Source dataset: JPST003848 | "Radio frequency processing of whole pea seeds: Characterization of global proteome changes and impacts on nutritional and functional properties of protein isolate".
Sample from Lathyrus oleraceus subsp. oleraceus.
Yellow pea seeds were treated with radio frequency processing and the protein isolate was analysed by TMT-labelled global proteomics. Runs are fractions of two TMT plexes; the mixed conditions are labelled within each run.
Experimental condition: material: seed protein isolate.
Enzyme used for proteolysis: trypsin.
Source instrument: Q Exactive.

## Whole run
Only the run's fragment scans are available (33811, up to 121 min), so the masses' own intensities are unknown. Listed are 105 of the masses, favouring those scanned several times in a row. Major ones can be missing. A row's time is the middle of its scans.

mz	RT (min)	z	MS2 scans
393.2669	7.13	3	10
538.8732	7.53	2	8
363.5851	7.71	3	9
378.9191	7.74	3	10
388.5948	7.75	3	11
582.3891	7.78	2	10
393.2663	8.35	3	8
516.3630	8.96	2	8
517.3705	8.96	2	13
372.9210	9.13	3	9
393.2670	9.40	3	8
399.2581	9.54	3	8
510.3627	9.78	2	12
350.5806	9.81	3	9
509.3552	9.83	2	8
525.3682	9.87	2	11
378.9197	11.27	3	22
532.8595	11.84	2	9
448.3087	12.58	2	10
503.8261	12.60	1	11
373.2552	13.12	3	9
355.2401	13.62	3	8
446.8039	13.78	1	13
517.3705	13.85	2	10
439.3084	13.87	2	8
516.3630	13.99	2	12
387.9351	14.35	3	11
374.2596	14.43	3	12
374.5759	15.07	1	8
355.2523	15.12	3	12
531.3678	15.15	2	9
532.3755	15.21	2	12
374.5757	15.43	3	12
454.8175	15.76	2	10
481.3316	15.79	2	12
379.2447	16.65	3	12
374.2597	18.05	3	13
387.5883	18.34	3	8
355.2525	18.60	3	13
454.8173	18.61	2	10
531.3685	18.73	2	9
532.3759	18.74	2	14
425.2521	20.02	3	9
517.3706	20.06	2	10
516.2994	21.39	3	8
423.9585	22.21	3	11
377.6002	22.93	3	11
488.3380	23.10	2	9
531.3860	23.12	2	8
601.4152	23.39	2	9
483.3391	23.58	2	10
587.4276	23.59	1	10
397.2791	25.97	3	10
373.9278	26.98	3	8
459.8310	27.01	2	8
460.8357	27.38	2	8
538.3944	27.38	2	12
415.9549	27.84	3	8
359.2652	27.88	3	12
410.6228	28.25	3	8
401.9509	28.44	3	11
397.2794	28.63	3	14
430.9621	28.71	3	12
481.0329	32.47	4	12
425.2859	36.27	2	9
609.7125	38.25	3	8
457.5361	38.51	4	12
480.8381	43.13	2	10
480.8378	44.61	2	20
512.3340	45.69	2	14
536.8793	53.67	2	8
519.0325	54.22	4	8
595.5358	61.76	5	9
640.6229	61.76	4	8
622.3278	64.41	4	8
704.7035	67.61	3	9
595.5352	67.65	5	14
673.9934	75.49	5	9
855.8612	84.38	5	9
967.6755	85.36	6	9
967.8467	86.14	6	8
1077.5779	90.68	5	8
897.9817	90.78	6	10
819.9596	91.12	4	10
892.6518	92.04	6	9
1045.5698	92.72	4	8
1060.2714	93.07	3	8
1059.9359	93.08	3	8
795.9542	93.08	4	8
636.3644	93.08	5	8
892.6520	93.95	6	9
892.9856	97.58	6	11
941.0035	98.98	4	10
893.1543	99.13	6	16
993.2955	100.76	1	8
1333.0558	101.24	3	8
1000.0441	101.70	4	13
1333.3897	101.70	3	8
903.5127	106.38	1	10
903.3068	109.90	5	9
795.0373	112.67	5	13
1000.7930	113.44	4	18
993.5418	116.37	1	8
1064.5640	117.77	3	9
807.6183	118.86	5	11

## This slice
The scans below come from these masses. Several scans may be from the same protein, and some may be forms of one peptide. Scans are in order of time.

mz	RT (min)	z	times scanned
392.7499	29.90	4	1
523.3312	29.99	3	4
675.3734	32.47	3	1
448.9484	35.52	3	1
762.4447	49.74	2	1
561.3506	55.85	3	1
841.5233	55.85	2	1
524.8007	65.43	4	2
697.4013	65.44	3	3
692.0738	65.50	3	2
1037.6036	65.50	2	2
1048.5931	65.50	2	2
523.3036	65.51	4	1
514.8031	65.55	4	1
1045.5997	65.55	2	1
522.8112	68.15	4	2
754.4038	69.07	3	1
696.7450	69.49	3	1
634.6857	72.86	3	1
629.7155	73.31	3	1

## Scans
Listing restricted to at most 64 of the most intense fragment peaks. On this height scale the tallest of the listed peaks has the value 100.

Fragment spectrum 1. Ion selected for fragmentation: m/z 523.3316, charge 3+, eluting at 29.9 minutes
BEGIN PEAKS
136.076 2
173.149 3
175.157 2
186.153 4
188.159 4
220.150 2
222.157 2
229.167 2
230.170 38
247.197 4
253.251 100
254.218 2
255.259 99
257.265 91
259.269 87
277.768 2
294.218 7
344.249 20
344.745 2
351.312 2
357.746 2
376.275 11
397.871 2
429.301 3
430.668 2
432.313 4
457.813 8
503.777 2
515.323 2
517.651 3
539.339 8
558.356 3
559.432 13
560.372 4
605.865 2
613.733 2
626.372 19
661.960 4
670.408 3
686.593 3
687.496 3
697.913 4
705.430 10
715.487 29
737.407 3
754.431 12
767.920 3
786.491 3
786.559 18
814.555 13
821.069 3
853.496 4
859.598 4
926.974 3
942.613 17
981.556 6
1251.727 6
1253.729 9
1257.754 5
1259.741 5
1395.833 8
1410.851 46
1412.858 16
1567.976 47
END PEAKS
Ions assigned: {"376.275": "y1", "539.339": "y2", "626.372": "y3", "754.431": "y4", "853.496": "y5", "981.556": "y6", "294.218": "b1++", "715.487": "b2", "814.555": "b3", "942.613": "b4", "515.323": "b5++", "737.407": "y4-NH3", "559.432": "a1", "687.496": "a2", "786.559": "a3", "517.651": "p-NH3+++", "1567.976": "p", "136.076": "Imm-Y", "230.170": "tag ion"}
Top candidate: (+229.16)-K(+229.16)QVQSYK(+229.16) (0.99)

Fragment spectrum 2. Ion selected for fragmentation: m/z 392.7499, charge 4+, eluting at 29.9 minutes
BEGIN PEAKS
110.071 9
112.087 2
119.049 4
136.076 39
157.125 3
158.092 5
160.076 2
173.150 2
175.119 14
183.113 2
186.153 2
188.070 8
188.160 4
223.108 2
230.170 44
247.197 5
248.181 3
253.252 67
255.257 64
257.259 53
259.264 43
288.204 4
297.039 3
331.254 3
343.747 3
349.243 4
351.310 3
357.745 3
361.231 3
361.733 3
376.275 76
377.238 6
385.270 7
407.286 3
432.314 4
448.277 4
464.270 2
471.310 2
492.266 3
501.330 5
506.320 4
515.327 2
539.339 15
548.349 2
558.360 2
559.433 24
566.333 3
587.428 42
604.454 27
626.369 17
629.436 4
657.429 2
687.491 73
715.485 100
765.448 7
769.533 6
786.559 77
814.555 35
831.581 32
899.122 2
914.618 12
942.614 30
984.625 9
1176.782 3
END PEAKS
The same neutral mass as scan 1, in a different charge state and at about the same time. Shared peaks include scan 1's b2, b3, b4, b5++, y1, y2 and y3.
Ions assigned: {"376.275": "y1", "539.339": "y2", "626.369": "y3", "587.428": "b1", "715.485": "b2", "814.555": "b3", "942.614": "b4", "515.327": "b5++", "349.243": "b2-H2O++", "506.320": "b5-H2O++", "559.433": "a1", "687.491": "a2", "786.559": "a3", "914.618": "a4", "136.076": "Imm-Y", "230.170": "tag ion"}
Top candidate: (+229.16)-K(+229.16)QVQSYK(+229.16) (0.99)

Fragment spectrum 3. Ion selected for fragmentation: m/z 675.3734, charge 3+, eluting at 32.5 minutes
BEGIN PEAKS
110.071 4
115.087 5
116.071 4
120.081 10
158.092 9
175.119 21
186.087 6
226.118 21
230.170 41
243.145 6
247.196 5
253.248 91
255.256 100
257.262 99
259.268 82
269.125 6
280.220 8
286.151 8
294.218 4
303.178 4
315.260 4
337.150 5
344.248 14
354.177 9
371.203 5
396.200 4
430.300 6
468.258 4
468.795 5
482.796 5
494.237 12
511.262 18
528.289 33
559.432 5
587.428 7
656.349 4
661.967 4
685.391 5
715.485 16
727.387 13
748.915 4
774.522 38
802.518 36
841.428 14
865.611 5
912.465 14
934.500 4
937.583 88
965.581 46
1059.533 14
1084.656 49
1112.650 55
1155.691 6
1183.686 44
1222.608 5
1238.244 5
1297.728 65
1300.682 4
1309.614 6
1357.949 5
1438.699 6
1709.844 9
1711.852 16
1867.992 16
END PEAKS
Ions assigned: {"175.119": "y1", "303.178": "y2", "528.289": "y4", "656.349": "y5", "727.387": "y6", "841.428": "y7", "912.465": "y8", "1059.533": "y9", "587.428": "b1", "294.218": "b1++", "715.485": "b2", "802.518": "b3", "965.581": "b4", "1112.650": "b5", "1183.686": "b6", "1297.728": "b7", "748.915": "b9++", "158.092": "y1-NH3", "286.151": "y2-NH3", "511.262": "y4-NH3", "559.432": "a1", "774.522": "a3", "937.583": "a4", "1084.656": "a5", "1155.691": "a6", "354.177": "int QPQ", "120.081": "Imm-F", "230.170": "tag ion"}
Top candidate: (+229.16)-K(+229.16)QSYFANAQPQQR (0.99)

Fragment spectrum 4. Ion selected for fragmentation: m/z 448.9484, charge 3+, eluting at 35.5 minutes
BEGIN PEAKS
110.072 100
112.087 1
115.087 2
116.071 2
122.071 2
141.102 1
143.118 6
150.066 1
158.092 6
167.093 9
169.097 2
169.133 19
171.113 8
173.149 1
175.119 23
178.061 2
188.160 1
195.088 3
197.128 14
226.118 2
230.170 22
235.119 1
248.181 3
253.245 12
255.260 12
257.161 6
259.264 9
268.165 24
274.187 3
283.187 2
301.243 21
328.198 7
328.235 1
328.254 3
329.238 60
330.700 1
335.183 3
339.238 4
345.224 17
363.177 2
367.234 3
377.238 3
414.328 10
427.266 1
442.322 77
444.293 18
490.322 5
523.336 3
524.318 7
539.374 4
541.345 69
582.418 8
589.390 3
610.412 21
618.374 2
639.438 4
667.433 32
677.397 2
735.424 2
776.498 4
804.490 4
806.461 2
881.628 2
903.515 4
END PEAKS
Ions assigned: {"175.119": "y1", "274.187": "y2", "345.224": "y3", "444.293": "y4", "541.345": "y5", "735.424": "y7", "806.461": "y8", "903.515": "y9", "329.238": "b1", "442.322": "b2", "539.374": "b3", "610.412": "b4", "667.433": "b5", "804.490": "b6", "158.092": "y1-NH3", "257.161": "y2-NH3", "328.198": "y3-NH3", "427.266": "y4-NH3", "524.318": "y5-NH3", "301.243": "a1", "414.328": "a2", "582.418": "a4", "639.438": "a5", "776.498": "a6", "141.102": "int PA-CO", "143.118": "int VA-CO", "167.093": "int GH-CO", "169.097": "int PA", "169.133": "int PV-CO", "171.113": "int VA", "195.088": "int GH", "197.128": "int PV", "226.118": "int PAG", "235.119": "int HP", "268.165": "int PVA", "363.177": "int PAGH", "367.234": "int PVAV", "110.072": "Imm-H", "112.087": "Imm-R-NH3", "230.170": "tag ion"}
Top candidate: (+229.16)-VIPAGHPVAVR (0.99)

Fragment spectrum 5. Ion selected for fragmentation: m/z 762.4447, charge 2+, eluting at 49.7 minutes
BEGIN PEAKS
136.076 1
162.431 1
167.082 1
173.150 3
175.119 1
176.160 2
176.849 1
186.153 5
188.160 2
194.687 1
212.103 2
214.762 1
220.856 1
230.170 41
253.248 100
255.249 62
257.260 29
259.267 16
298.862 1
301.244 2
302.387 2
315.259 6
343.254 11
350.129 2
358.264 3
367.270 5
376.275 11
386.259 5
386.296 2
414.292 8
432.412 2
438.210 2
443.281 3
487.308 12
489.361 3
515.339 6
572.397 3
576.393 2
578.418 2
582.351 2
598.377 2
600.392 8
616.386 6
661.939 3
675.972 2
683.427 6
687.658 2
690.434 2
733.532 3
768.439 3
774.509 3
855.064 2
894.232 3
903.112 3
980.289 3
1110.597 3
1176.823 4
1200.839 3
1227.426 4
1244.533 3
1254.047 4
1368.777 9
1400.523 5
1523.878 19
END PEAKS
Ions assigned: {"376.275": "y1", "489.361": "y2", "576.393": "y3", "690.434": "y4", "1110.597": "y8", "343.254": "b1", "414.292": "b2", "515.339": "b3", "616.386": "b4", "358.264": "y1-H2O", "598.377": "b4-H2O", "315.259": "a1", "386.296": "a2", "1523.878": "p", "230.170": "tag ion"}
Top candidate: (+229.16)-LATTMSNSLK(+229.16) (0.90)

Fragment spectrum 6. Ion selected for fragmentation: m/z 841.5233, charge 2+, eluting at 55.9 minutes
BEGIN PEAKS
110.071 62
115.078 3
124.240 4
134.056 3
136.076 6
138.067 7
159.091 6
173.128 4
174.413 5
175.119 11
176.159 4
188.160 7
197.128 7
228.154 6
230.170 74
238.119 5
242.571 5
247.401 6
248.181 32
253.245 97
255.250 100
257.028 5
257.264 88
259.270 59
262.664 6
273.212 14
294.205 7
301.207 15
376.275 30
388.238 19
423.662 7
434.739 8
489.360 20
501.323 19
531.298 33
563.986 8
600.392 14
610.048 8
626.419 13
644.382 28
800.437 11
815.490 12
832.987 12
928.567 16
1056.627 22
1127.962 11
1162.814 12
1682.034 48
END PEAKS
Ions assigned: {"376.275": "y1", "489.360": "y2", "626.419": "y3", "301.207": "b1", "388.238": "b2", "501.323": "b3", "600.392": "b4", "815.490": "b6", "928.567": "b7", "1056.627": "b8", "273.212": "a1", "1682.034": "p", "110.071": "Imm-H", "230.170": "tag ion"}
Top candidate: (+229.16)-ASIVSQLQHLK(+229.16) (0.99)

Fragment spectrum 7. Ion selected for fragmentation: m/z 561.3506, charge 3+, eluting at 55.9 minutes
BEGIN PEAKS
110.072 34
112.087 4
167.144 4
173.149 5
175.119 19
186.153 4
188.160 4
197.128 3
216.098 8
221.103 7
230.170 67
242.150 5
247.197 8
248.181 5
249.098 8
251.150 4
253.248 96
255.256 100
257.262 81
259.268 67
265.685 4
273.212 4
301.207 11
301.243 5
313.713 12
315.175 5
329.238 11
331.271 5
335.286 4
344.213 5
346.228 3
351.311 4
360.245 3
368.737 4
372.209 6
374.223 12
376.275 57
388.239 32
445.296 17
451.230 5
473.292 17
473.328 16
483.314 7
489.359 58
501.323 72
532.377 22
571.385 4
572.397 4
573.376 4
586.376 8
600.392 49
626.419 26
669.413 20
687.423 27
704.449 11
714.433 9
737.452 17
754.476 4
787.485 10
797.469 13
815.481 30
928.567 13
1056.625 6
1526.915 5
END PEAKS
The same neutral mass as scan 6, in a different charge state and at about the same time. The peaks in common include scan 6's b3, b4, b6, b7, b8, y1, y2 and y3.
Ions assigned: {"376.275": "y1", "489.359": "y2", "626.419": "y3", "313.713": "y3++", "754.476": "y4", "301.207": "b1", "388.239": "b2", "501.323": "b3", "600.392": "b4", "687.423": "b5", "815.481": "b6", "928.567": "b7", "1056.625": "b8", "737.452": "y4-NH3", "483.314": "b3-H2O", "669.413": "b5-H2O", "797.469": "b6-H2O", "273.212": "a1", "360.245": "a2", "473.328": "a3", "572.397": "a4", "787.485": "a6", "216.098": "int SQ", "242.150": "int QL", "251.150": "int HL", "110.072": "Imm-H", "230.170": "tag ion"}
Top candidate: (+229.16)-ASIVSQLQHLK(+229.16) (0.99)

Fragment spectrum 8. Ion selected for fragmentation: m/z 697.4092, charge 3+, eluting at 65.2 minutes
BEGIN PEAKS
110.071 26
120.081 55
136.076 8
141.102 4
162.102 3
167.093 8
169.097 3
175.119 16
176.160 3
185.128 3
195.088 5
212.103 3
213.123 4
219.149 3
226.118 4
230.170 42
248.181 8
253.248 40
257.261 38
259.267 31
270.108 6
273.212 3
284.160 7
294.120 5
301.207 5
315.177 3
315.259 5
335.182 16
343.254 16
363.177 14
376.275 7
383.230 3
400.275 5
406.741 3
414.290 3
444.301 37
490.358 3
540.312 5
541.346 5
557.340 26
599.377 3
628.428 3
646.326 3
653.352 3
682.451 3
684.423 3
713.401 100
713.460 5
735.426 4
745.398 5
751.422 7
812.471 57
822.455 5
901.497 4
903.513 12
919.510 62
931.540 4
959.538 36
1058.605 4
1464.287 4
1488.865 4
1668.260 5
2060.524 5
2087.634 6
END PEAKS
Ions assigned: none
Top candidate: not identified

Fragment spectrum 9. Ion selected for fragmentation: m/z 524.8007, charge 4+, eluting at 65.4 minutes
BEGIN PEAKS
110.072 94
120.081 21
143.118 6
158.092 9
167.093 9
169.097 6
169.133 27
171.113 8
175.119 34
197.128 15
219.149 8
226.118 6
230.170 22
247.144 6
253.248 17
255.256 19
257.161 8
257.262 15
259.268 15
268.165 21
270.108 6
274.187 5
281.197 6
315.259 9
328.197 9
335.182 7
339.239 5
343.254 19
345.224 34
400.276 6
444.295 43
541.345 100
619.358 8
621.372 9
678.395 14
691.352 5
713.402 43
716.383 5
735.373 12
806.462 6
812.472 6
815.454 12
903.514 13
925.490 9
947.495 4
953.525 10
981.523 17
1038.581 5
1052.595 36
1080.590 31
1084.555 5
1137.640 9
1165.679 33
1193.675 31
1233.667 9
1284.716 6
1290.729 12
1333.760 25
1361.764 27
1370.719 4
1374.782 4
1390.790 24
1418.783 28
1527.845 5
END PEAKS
Ions assigned: none
Top candidate: no peptide assigned

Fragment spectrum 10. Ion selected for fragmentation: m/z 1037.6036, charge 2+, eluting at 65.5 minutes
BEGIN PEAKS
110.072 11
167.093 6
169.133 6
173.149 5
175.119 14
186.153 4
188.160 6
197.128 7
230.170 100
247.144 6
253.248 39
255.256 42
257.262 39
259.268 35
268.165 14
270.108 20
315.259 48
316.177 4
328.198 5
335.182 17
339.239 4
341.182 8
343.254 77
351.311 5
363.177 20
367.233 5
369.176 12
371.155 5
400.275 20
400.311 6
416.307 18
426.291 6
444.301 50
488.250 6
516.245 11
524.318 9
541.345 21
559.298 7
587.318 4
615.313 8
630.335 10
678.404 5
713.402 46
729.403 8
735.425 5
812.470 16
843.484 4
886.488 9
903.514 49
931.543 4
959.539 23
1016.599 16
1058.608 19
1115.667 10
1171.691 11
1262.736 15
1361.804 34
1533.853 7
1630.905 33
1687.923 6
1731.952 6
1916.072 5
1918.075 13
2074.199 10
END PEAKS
Compared with scan 4, this peptide measures about 729.37 Da heavier. The peaks in common include that scan's y1, y7 and y9. Shifted by that mass: scan 4's b1 to 1058.608 (b8 here), b2 to 1171.691 (b9 here), b6 to 1533.853 (b13 here).
Ions assigned: {"175.119": "y1", "678.404": "y6", "735.425": "y7", "903.514": "y9", "1016.599": "y10", "1115.667": "y11", "1262.736": "y12", "1361.804": "y13", "1731.952": "y17", "343.254": "b1", "444.301": "b2", "713.402": "b5", "812.470": "b6", "959.539": "b7", "1058.608": "b8", "1171.691": "b9", "1533.853": "b13", "1630.905": "b14", "328.198": "y3-NH3", "524.318": "y5-NH3", "886.488": "y9-NH3", "426.291": "b2-H2O", "315.259": "a1", "416.307": "a2", "931.543": "a7", "2074.199": "p", "169.133": "int PV-CO", "197.128": "int PV", "247.144": "int VF", "268.165": "int PVA", "270.108": "int PGD", "363.177": "int PAGH", "367.233": "int PVAV", "369.176": "int PGDV", "371.155": "int TPGD", "516.245": "int PGDVF", "559.298": "int PAGHPV", "615.313": "int PGDVFV", "110.072": "Imm-H", "230.170": "tag ion"}
Top candidate: (+229.16)-LTPGDVFVIPAGHPVAVR (0.99)

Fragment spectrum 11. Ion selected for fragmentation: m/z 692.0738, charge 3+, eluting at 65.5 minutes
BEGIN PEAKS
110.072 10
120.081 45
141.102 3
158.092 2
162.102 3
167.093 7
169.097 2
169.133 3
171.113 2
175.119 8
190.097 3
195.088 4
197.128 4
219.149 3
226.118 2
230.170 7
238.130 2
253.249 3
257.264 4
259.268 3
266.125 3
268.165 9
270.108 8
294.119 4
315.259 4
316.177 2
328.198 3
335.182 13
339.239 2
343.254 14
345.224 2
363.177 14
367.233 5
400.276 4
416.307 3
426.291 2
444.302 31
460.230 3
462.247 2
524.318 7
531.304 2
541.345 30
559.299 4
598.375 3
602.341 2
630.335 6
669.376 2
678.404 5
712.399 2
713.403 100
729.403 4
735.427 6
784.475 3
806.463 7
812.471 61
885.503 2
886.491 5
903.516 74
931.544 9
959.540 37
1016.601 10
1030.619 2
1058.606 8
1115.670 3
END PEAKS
The same neutral mass as scan 10, in a different charge state and at about the same time. Shared peaks include that scan's b7, b8, y1, y6, y7, y9, y10 and y11.
Ions assigned: {"175.119": "y1", "345.224": "y3", "678.404": "y6", "735.427": "y7", "806.463": "y8", "903.516": "y9", "1016.601": "y10", "1115.670": "y11", "343.254": "b1", "444.302": "b2", "598.375": "b4", "713.403": "b5", "812.471": "b6", "959.540": "b7", "1058.606": "b8", "158.092": "y1-NH3", "328.198": "y3-NH3", "524.318": "y5-NH3", "886.491": "y9-NH3", "426.291": "b2-H2O", "315.259": "a1", "416.307": "a2", "784.475": "a6", "931.544": "a7", "1030.619": "a8", "141.102": "int PA-CO", "167.093": "int GH-CO", "169.097": "int PA", "169.133": "int PV-CO", "171.113": "int VA", "195.088": "int GH", "197.128": "int PV", "226.118": "int PAG", "266.125": "int AGH", "268.165": "int PVA", "270.108": "int PGD", "363.177": "int PAGH", "367.233": "int PVAV", "460.230": "int PAGHP", "559.299": "int PAGHPV", "110.072": "Imm-H", "120.081": "Imm-F", "230.170": "tag ion"}
Top candidate: (+229.16)-LTPGDVFVIPAGHPVAVR (0.98)

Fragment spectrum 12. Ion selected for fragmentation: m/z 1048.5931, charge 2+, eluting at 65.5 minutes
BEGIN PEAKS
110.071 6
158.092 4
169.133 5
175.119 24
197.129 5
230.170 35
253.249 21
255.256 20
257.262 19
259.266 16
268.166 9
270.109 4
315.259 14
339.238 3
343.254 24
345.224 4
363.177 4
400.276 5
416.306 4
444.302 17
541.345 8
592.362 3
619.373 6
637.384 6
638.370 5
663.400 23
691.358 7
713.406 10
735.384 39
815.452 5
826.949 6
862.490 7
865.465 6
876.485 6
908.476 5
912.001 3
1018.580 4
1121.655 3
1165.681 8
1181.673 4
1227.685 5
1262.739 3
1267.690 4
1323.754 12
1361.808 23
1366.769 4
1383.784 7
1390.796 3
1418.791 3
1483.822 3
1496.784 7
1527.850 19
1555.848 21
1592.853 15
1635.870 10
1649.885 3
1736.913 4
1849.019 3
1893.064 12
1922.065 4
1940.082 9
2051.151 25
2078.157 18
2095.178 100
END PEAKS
Against scan 11, this peptide measures about 21.97 Da heavier. Recurring here: scan 11's b1, b2, y1 and y3. Shifted by that mass: that scan's b5 to 735.384.
Ions assigned: {"175.119": "y1", "345.224": "y3", "1262.739": "y12", "1361.808": "y13", "343.254": "b1", "444.302": "b2", "735.384": "b5", "1418.791": "b12", "1555.848": "b13", "826.949": "b14++", "876.485": "b15++", "912.001": "b16++", "1922.065": "b17", "158.092": "y1-NH3", "1635.870": "y16-NH3", "1736.913": "y17-NH3", "315.259": "a1", "416.306": "a2", "1390.796": "a12", "1527.850": "a13", "268.166": "int PVA", "363.177": "int PAGH", "110.071": "Imm-H", "230.170": "tag ion"}
Top candidate: (+229.16)-LTPGDVFVIPAGHPVAVR and a sodium ion in place of a proton (+21.982 Da), position not fixed by the fragments (0.90)

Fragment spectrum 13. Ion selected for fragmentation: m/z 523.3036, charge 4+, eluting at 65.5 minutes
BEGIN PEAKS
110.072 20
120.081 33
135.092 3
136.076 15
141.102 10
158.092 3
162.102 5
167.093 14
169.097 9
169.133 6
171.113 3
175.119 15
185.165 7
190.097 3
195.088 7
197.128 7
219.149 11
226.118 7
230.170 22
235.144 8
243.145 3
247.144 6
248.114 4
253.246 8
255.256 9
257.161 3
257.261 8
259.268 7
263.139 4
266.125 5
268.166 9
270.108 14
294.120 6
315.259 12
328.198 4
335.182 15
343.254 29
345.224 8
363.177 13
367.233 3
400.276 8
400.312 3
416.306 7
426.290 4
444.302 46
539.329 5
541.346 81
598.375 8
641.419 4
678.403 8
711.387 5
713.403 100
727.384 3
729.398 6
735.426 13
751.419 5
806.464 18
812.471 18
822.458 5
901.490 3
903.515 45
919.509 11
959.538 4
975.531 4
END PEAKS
Ions assigned: none
Top candidate: unknown

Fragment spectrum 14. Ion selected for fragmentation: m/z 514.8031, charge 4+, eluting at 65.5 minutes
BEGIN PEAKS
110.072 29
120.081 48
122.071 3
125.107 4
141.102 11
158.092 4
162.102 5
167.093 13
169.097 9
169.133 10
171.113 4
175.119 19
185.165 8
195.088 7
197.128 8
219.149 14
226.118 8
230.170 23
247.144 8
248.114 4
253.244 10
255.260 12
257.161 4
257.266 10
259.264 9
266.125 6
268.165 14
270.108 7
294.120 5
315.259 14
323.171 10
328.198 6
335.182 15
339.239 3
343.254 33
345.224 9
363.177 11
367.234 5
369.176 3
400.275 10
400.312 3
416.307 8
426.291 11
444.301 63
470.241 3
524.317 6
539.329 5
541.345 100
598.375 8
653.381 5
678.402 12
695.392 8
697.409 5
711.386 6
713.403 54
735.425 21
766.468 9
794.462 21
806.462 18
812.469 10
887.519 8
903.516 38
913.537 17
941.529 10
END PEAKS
Ions assigned: none
Top candidate: none found

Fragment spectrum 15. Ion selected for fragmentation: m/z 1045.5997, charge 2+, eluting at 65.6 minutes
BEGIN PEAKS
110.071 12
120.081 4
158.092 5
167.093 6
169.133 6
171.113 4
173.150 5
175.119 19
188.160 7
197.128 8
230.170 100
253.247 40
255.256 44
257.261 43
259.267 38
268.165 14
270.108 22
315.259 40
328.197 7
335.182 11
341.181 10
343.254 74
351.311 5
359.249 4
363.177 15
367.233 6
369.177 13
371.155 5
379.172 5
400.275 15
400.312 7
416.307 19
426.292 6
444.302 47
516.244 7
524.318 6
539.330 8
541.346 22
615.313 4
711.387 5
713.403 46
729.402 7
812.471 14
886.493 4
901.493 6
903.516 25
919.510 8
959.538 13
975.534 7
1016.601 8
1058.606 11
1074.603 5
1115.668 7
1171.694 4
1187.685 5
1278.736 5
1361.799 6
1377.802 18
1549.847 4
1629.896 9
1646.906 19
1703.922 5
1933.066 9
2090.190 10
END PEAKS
Ions assigned: none
Top candidate: no reliable match

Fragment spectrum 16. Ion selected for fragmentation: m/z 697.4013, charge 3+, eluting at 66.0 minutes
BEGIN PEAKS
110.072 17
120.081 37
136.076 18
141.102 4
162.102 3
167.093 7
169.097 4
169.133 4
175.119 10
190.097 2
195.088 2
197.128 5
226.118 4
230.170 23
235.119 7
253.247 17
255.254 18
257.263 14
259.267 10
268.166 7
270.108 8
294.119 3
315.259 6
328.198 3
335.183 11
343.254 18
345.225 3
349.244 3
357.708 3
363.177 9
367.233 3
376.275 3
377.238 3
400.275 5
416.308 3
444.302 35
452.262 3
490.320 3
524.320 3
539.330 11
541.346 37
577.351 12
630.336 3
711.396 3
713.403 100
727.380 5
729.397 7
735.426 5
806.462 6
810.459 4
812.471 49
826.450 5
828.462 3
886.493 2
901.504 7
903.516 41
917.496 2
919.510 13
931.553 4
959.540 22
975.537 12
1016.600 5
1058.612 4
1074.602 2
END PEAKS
Ions assigned: none
Top candidate: none found

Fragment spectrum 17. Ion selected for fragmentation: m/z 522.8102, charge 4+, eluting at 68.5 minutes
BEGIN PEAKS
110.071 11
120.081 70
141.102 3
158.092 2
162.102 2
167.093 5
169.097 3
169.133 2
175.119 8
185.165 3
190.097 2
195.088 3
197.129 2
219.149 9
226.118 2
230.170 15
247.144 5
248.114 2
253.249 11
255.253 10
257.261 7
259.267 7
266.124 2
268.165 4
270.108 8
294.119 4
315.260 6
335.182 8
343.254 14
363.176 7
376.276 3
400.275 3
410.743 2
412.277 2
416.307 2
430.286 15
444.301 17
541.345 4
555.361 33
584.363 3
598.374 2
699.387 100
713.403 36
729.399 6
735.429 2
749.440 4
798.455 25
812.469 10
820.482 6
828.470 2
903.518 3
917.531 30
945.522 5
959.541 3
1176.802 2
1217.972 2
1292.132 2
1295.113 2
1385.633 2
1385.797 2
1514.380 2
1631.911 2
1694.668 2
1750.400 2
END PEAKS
Ions assigned: none
Top candidate: no peptide assigned

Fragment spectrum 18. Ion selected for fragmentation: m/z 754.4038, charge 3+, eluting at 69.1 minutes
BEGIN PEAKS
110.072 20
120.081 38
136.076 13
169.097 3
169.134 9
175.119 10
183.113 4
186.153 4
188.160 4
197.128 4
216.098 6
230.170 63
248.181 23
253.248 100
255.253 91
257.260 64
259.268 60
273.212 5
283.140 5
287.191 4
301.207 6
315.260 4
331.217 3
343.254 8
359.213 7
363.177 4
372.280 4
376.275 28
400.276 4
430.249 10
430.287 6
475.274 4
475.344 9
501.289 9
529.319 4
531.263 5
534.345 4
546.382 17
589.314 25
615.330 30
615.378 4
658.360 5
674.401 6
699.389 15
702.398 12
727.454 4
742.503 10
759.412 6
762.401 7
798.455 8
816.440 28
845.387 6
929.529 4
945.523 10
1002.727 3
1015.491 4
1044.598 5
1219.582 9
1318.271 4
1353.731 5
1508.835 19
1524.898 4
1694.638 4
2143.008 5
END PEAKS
Ions assigned: {"175.119": "y1", "531.263": "y4", "845.387": "y7", "1015.491": "y9", "1219.582": "y11", "301.207": "b1", "475.274": "b3", "589.314": "b4", "702.398": "b5", "816.440": "b6", "929.529": "b7", "273.212": "a1", "674.401": "a5", "120.081": "Imm-F", "230.170": "tag ion"}
Top candidate: (+229.16)-ASSNLNLLGFGINAENNQR (0.99)

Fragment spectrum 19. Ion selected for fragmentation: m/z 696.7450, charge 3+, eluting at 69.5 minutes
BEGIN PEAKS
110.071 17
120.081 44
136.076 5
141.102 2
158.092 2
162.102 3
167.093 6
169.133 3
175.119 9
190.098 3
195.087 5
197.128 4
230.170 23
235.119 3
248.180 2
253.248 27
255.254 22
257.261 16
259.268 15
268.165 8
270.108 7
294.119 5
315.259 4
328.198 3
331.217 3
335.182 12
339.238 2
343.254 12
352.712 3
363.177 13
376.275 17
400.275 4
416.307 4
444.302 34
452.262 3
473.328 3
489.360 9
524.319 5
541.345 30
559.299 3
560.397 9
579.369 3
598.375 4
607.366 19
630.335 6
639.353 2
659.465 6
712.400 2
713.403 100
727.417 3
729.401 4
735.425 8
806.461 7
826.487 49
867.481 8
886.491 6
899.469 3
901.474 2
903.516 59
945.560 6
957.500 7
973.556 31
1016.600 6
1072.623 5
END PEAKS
Ions assigned: none
Top candidate: no confident match

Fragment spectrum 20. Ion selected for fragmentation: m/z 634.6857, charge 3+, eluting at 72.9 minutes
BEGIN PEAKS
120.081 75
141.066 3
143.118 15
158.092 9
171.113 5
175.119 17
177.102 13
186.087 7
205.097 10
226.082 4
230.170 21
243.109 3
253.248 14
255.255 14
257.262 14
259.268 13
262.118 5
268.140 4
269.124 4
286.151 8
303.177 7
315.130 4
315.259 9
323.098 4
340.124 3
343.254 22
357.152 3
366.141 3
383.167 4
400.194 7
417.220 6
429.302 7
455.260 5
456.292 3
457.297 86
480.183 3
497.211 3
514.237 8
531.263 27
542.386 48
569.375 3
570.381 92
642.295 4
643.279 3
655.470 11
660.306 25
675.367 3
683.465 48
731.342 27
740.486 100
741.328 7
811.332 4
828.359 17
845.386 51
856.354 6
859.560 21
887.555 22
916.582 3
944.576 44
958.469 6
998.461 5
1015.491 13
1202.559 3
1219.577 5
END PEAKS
Relative to scan 18, this peptide measures about 359.15 Da lighter. The peaks in common include scan 18's y1, y4, y7, y9 and y11. Moved by the same mass: that scan's b6 to 457.297 (b2 here), b7 to 570.381 (b3 here).
Ions assigned: {"175.119": "y1", "303.177": "y2", "417.220": "y3", "531.263": "y4", "660.306": "y5", "731.342": "y6", "845.386": "y7", "958.469": "y8", "1015.491": "y9", "1219.577": "y11", "343.254": "b1", "457.297": "b2", "570.381": "b3", "683.465": "b4", "740.486": "b5", "887.555": "b6", "944.576": "b7", "158.092": "y1-NH3", "286.151": "y2-NH3", "400.194": "y3-NH3", "514.237": "y4-NH3", "642.295": "y5-H2O", "643.279": "y5-NH3", "828.359": "y7-NH3", "998.461": "y9-NH3", "1202.559": "y11-NH3", "315.259": "a1", "429.302": "a2", "542.386": "a3", "655.470": "a4", "859.560": "a6", "916.582": "a7", "143.118": "int LG-CO", "171.113": "int LG", "177.102": "int GF-CO", "186.087": "int NA", "205.097": "int GF", "243.109": "int NQ", "262.118": "int GFG", "315.130": "int NAE", "357.152": "int NNQ", "120.081": "Imm-F", "230.170": "tag ion"}
Top candidate: (+229.16)-LNLLGFGINAENNQR (0.99)

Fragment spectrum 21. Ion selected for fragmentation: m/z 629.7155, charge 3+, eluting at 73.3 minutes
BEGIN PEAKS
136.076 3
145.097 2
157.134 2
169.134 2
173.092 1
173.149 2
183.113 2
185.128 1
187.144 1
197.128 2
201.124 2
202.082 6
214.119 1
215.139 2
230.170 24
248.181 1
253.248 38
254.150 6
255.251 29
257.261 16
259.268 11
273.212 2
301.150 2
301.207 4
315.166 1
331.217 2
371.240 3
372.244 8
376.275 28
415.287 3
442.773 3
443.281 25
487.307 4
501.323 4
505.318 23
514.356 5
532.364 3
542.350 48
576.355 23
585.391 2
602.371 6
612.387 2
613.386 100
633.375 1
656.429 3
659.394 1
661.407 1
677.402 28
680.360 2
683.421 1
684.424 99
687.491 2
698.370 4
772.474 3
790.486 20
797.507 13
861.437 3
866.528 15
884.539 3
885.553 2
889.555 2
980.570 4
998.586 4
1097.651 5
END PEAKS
Ions assigned: {"376.275": "y1", "505.318": "y2", "576.355": "y3", "677.402": "y4", "790.486": "y5", "889.555": "y6", "301.207": "b1", "372.244": "b2", "443.281": "b3", "542.350": "b4", "613.386": "b5", "684.424": "b6", "797.507": "b7", "884.539": "b8", "998.586": "b9", "1097.651": "b10", "487.307": "y2-H2O", "659.394": "y4-H2O", "772.474": "y5-H2O", "866.528": "b8-H2O", "980.570": "b9-H2O", "273.212": "a1", "415.287": "a3", "514.356": "a4", "585.391": "a5", "656.429": "a6", "145.097": "int TA-CO", "157.134": "int AL-CO", "173.092": "int TA", "183.113": "int LS-H2O", "185.128": "int AL", "187.144": "int LT-CO", "197.128": "int LT-H2O", "201.124": "int LS", "202.082": "int SN", "214.119": "int NV", "215.139": "int LT", "301.150": "int SNV", "315.166": "int LSN", "230.170": "tag ion"}
Top candidate: (+229.16)-AAAVAALSNVLTAEK(+229.16) (0.99)

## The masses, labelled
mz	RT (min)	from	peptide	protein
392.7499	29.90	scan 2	(+229.16)-K(+229.16)QVQSYK(+229.16)	Cupin type-1 domain-containing protein (A0A9D5AEW2)
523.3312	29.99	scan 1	(+229.16)-K(+229.16)QVQSYK(+229.16)	Cupin type-1 domain-containing protein (A0A9D5AEW2)
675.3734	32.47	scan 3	(+229.16)-K(+229.16)QSYFANAQPQQR	Cupin type-1 domain-containing protein (A0A9D5AEW2)
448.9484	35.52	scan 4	(+229.16)-VIPAGHPVAVR	Cupin type-1 domain-containing protein (A0A9D5AEW2)
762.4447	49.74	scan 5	(+229.16)-LATTMSNSLK(+229.16)	Villin-2 (A0A9D4XV13)
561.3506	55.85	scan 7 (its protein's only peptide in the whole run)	(+229.16)-ASIVSQLQHLK(+229.16)	CYN (rests on one peptide)
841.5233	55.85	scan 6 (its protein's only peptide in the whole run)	(+229.16)-ASIVSQLQHLK(+229.16)	CYN (rests on one peptide)
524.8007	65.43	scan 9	unlabelled	-
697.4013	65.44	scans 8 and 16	unlabelled	-
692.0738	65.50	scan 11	(+229.16)-LTPGDVFVIPAGHPVAVR	Cupin type-1 domain-containing protein (A0A9D5AEW2)
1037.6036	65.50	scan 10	(+229.16)-LTPGDVFVIPAGHPVAVR	Cupin type-1 domain-containing protein (A0A9D5AEW2)
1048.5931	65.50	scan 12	(+229.16)-LTPGDVFVIPAGHPVAVR and a sodium ion in place of a proton (+21.982 Da), position not fixed by the fragments	Cupin type-1 domain-containing protein (A0A9D5AEW2)
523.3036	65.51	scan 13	unlabelled	-
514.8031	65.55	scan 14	unlabelled	-
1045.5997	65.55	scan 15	unlabelled	-
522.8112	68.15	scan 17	unlabelled	-
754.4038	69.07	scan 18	(+229.16)-ASSNLNLLGFGINAENNQR	Cupin type-1 domain-containing protein (A0A9D5AEW2)
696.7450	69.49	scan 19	unlabelled	-
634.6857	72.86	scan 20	(+229.16)-LNLLGFGINAENNQR	Cupin type-1 domain-containing protein (A0A9D5AEW2)
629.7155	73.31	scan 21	(+229.16)-AAAVAALSNVLTAEK(+229.16)	Villin-2 (A0A9D4XV13)

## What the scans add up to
- Scans 1, 2, 3, 4, 10, 11, 12, 18 and 20: 6 peptides of Cupin type-1 domain-containing protein (KIW84_050650, A0A9D5AEW2). These scans cover residues 350-356, 359-395 and 433-445 of its 463 residues.
- Scans 5 and 21: 2 peptides of Villin-2 (KIW84_032499, A0A9D4XV13). These scans cover residues 458-467 and 830-844 of its 981 residues.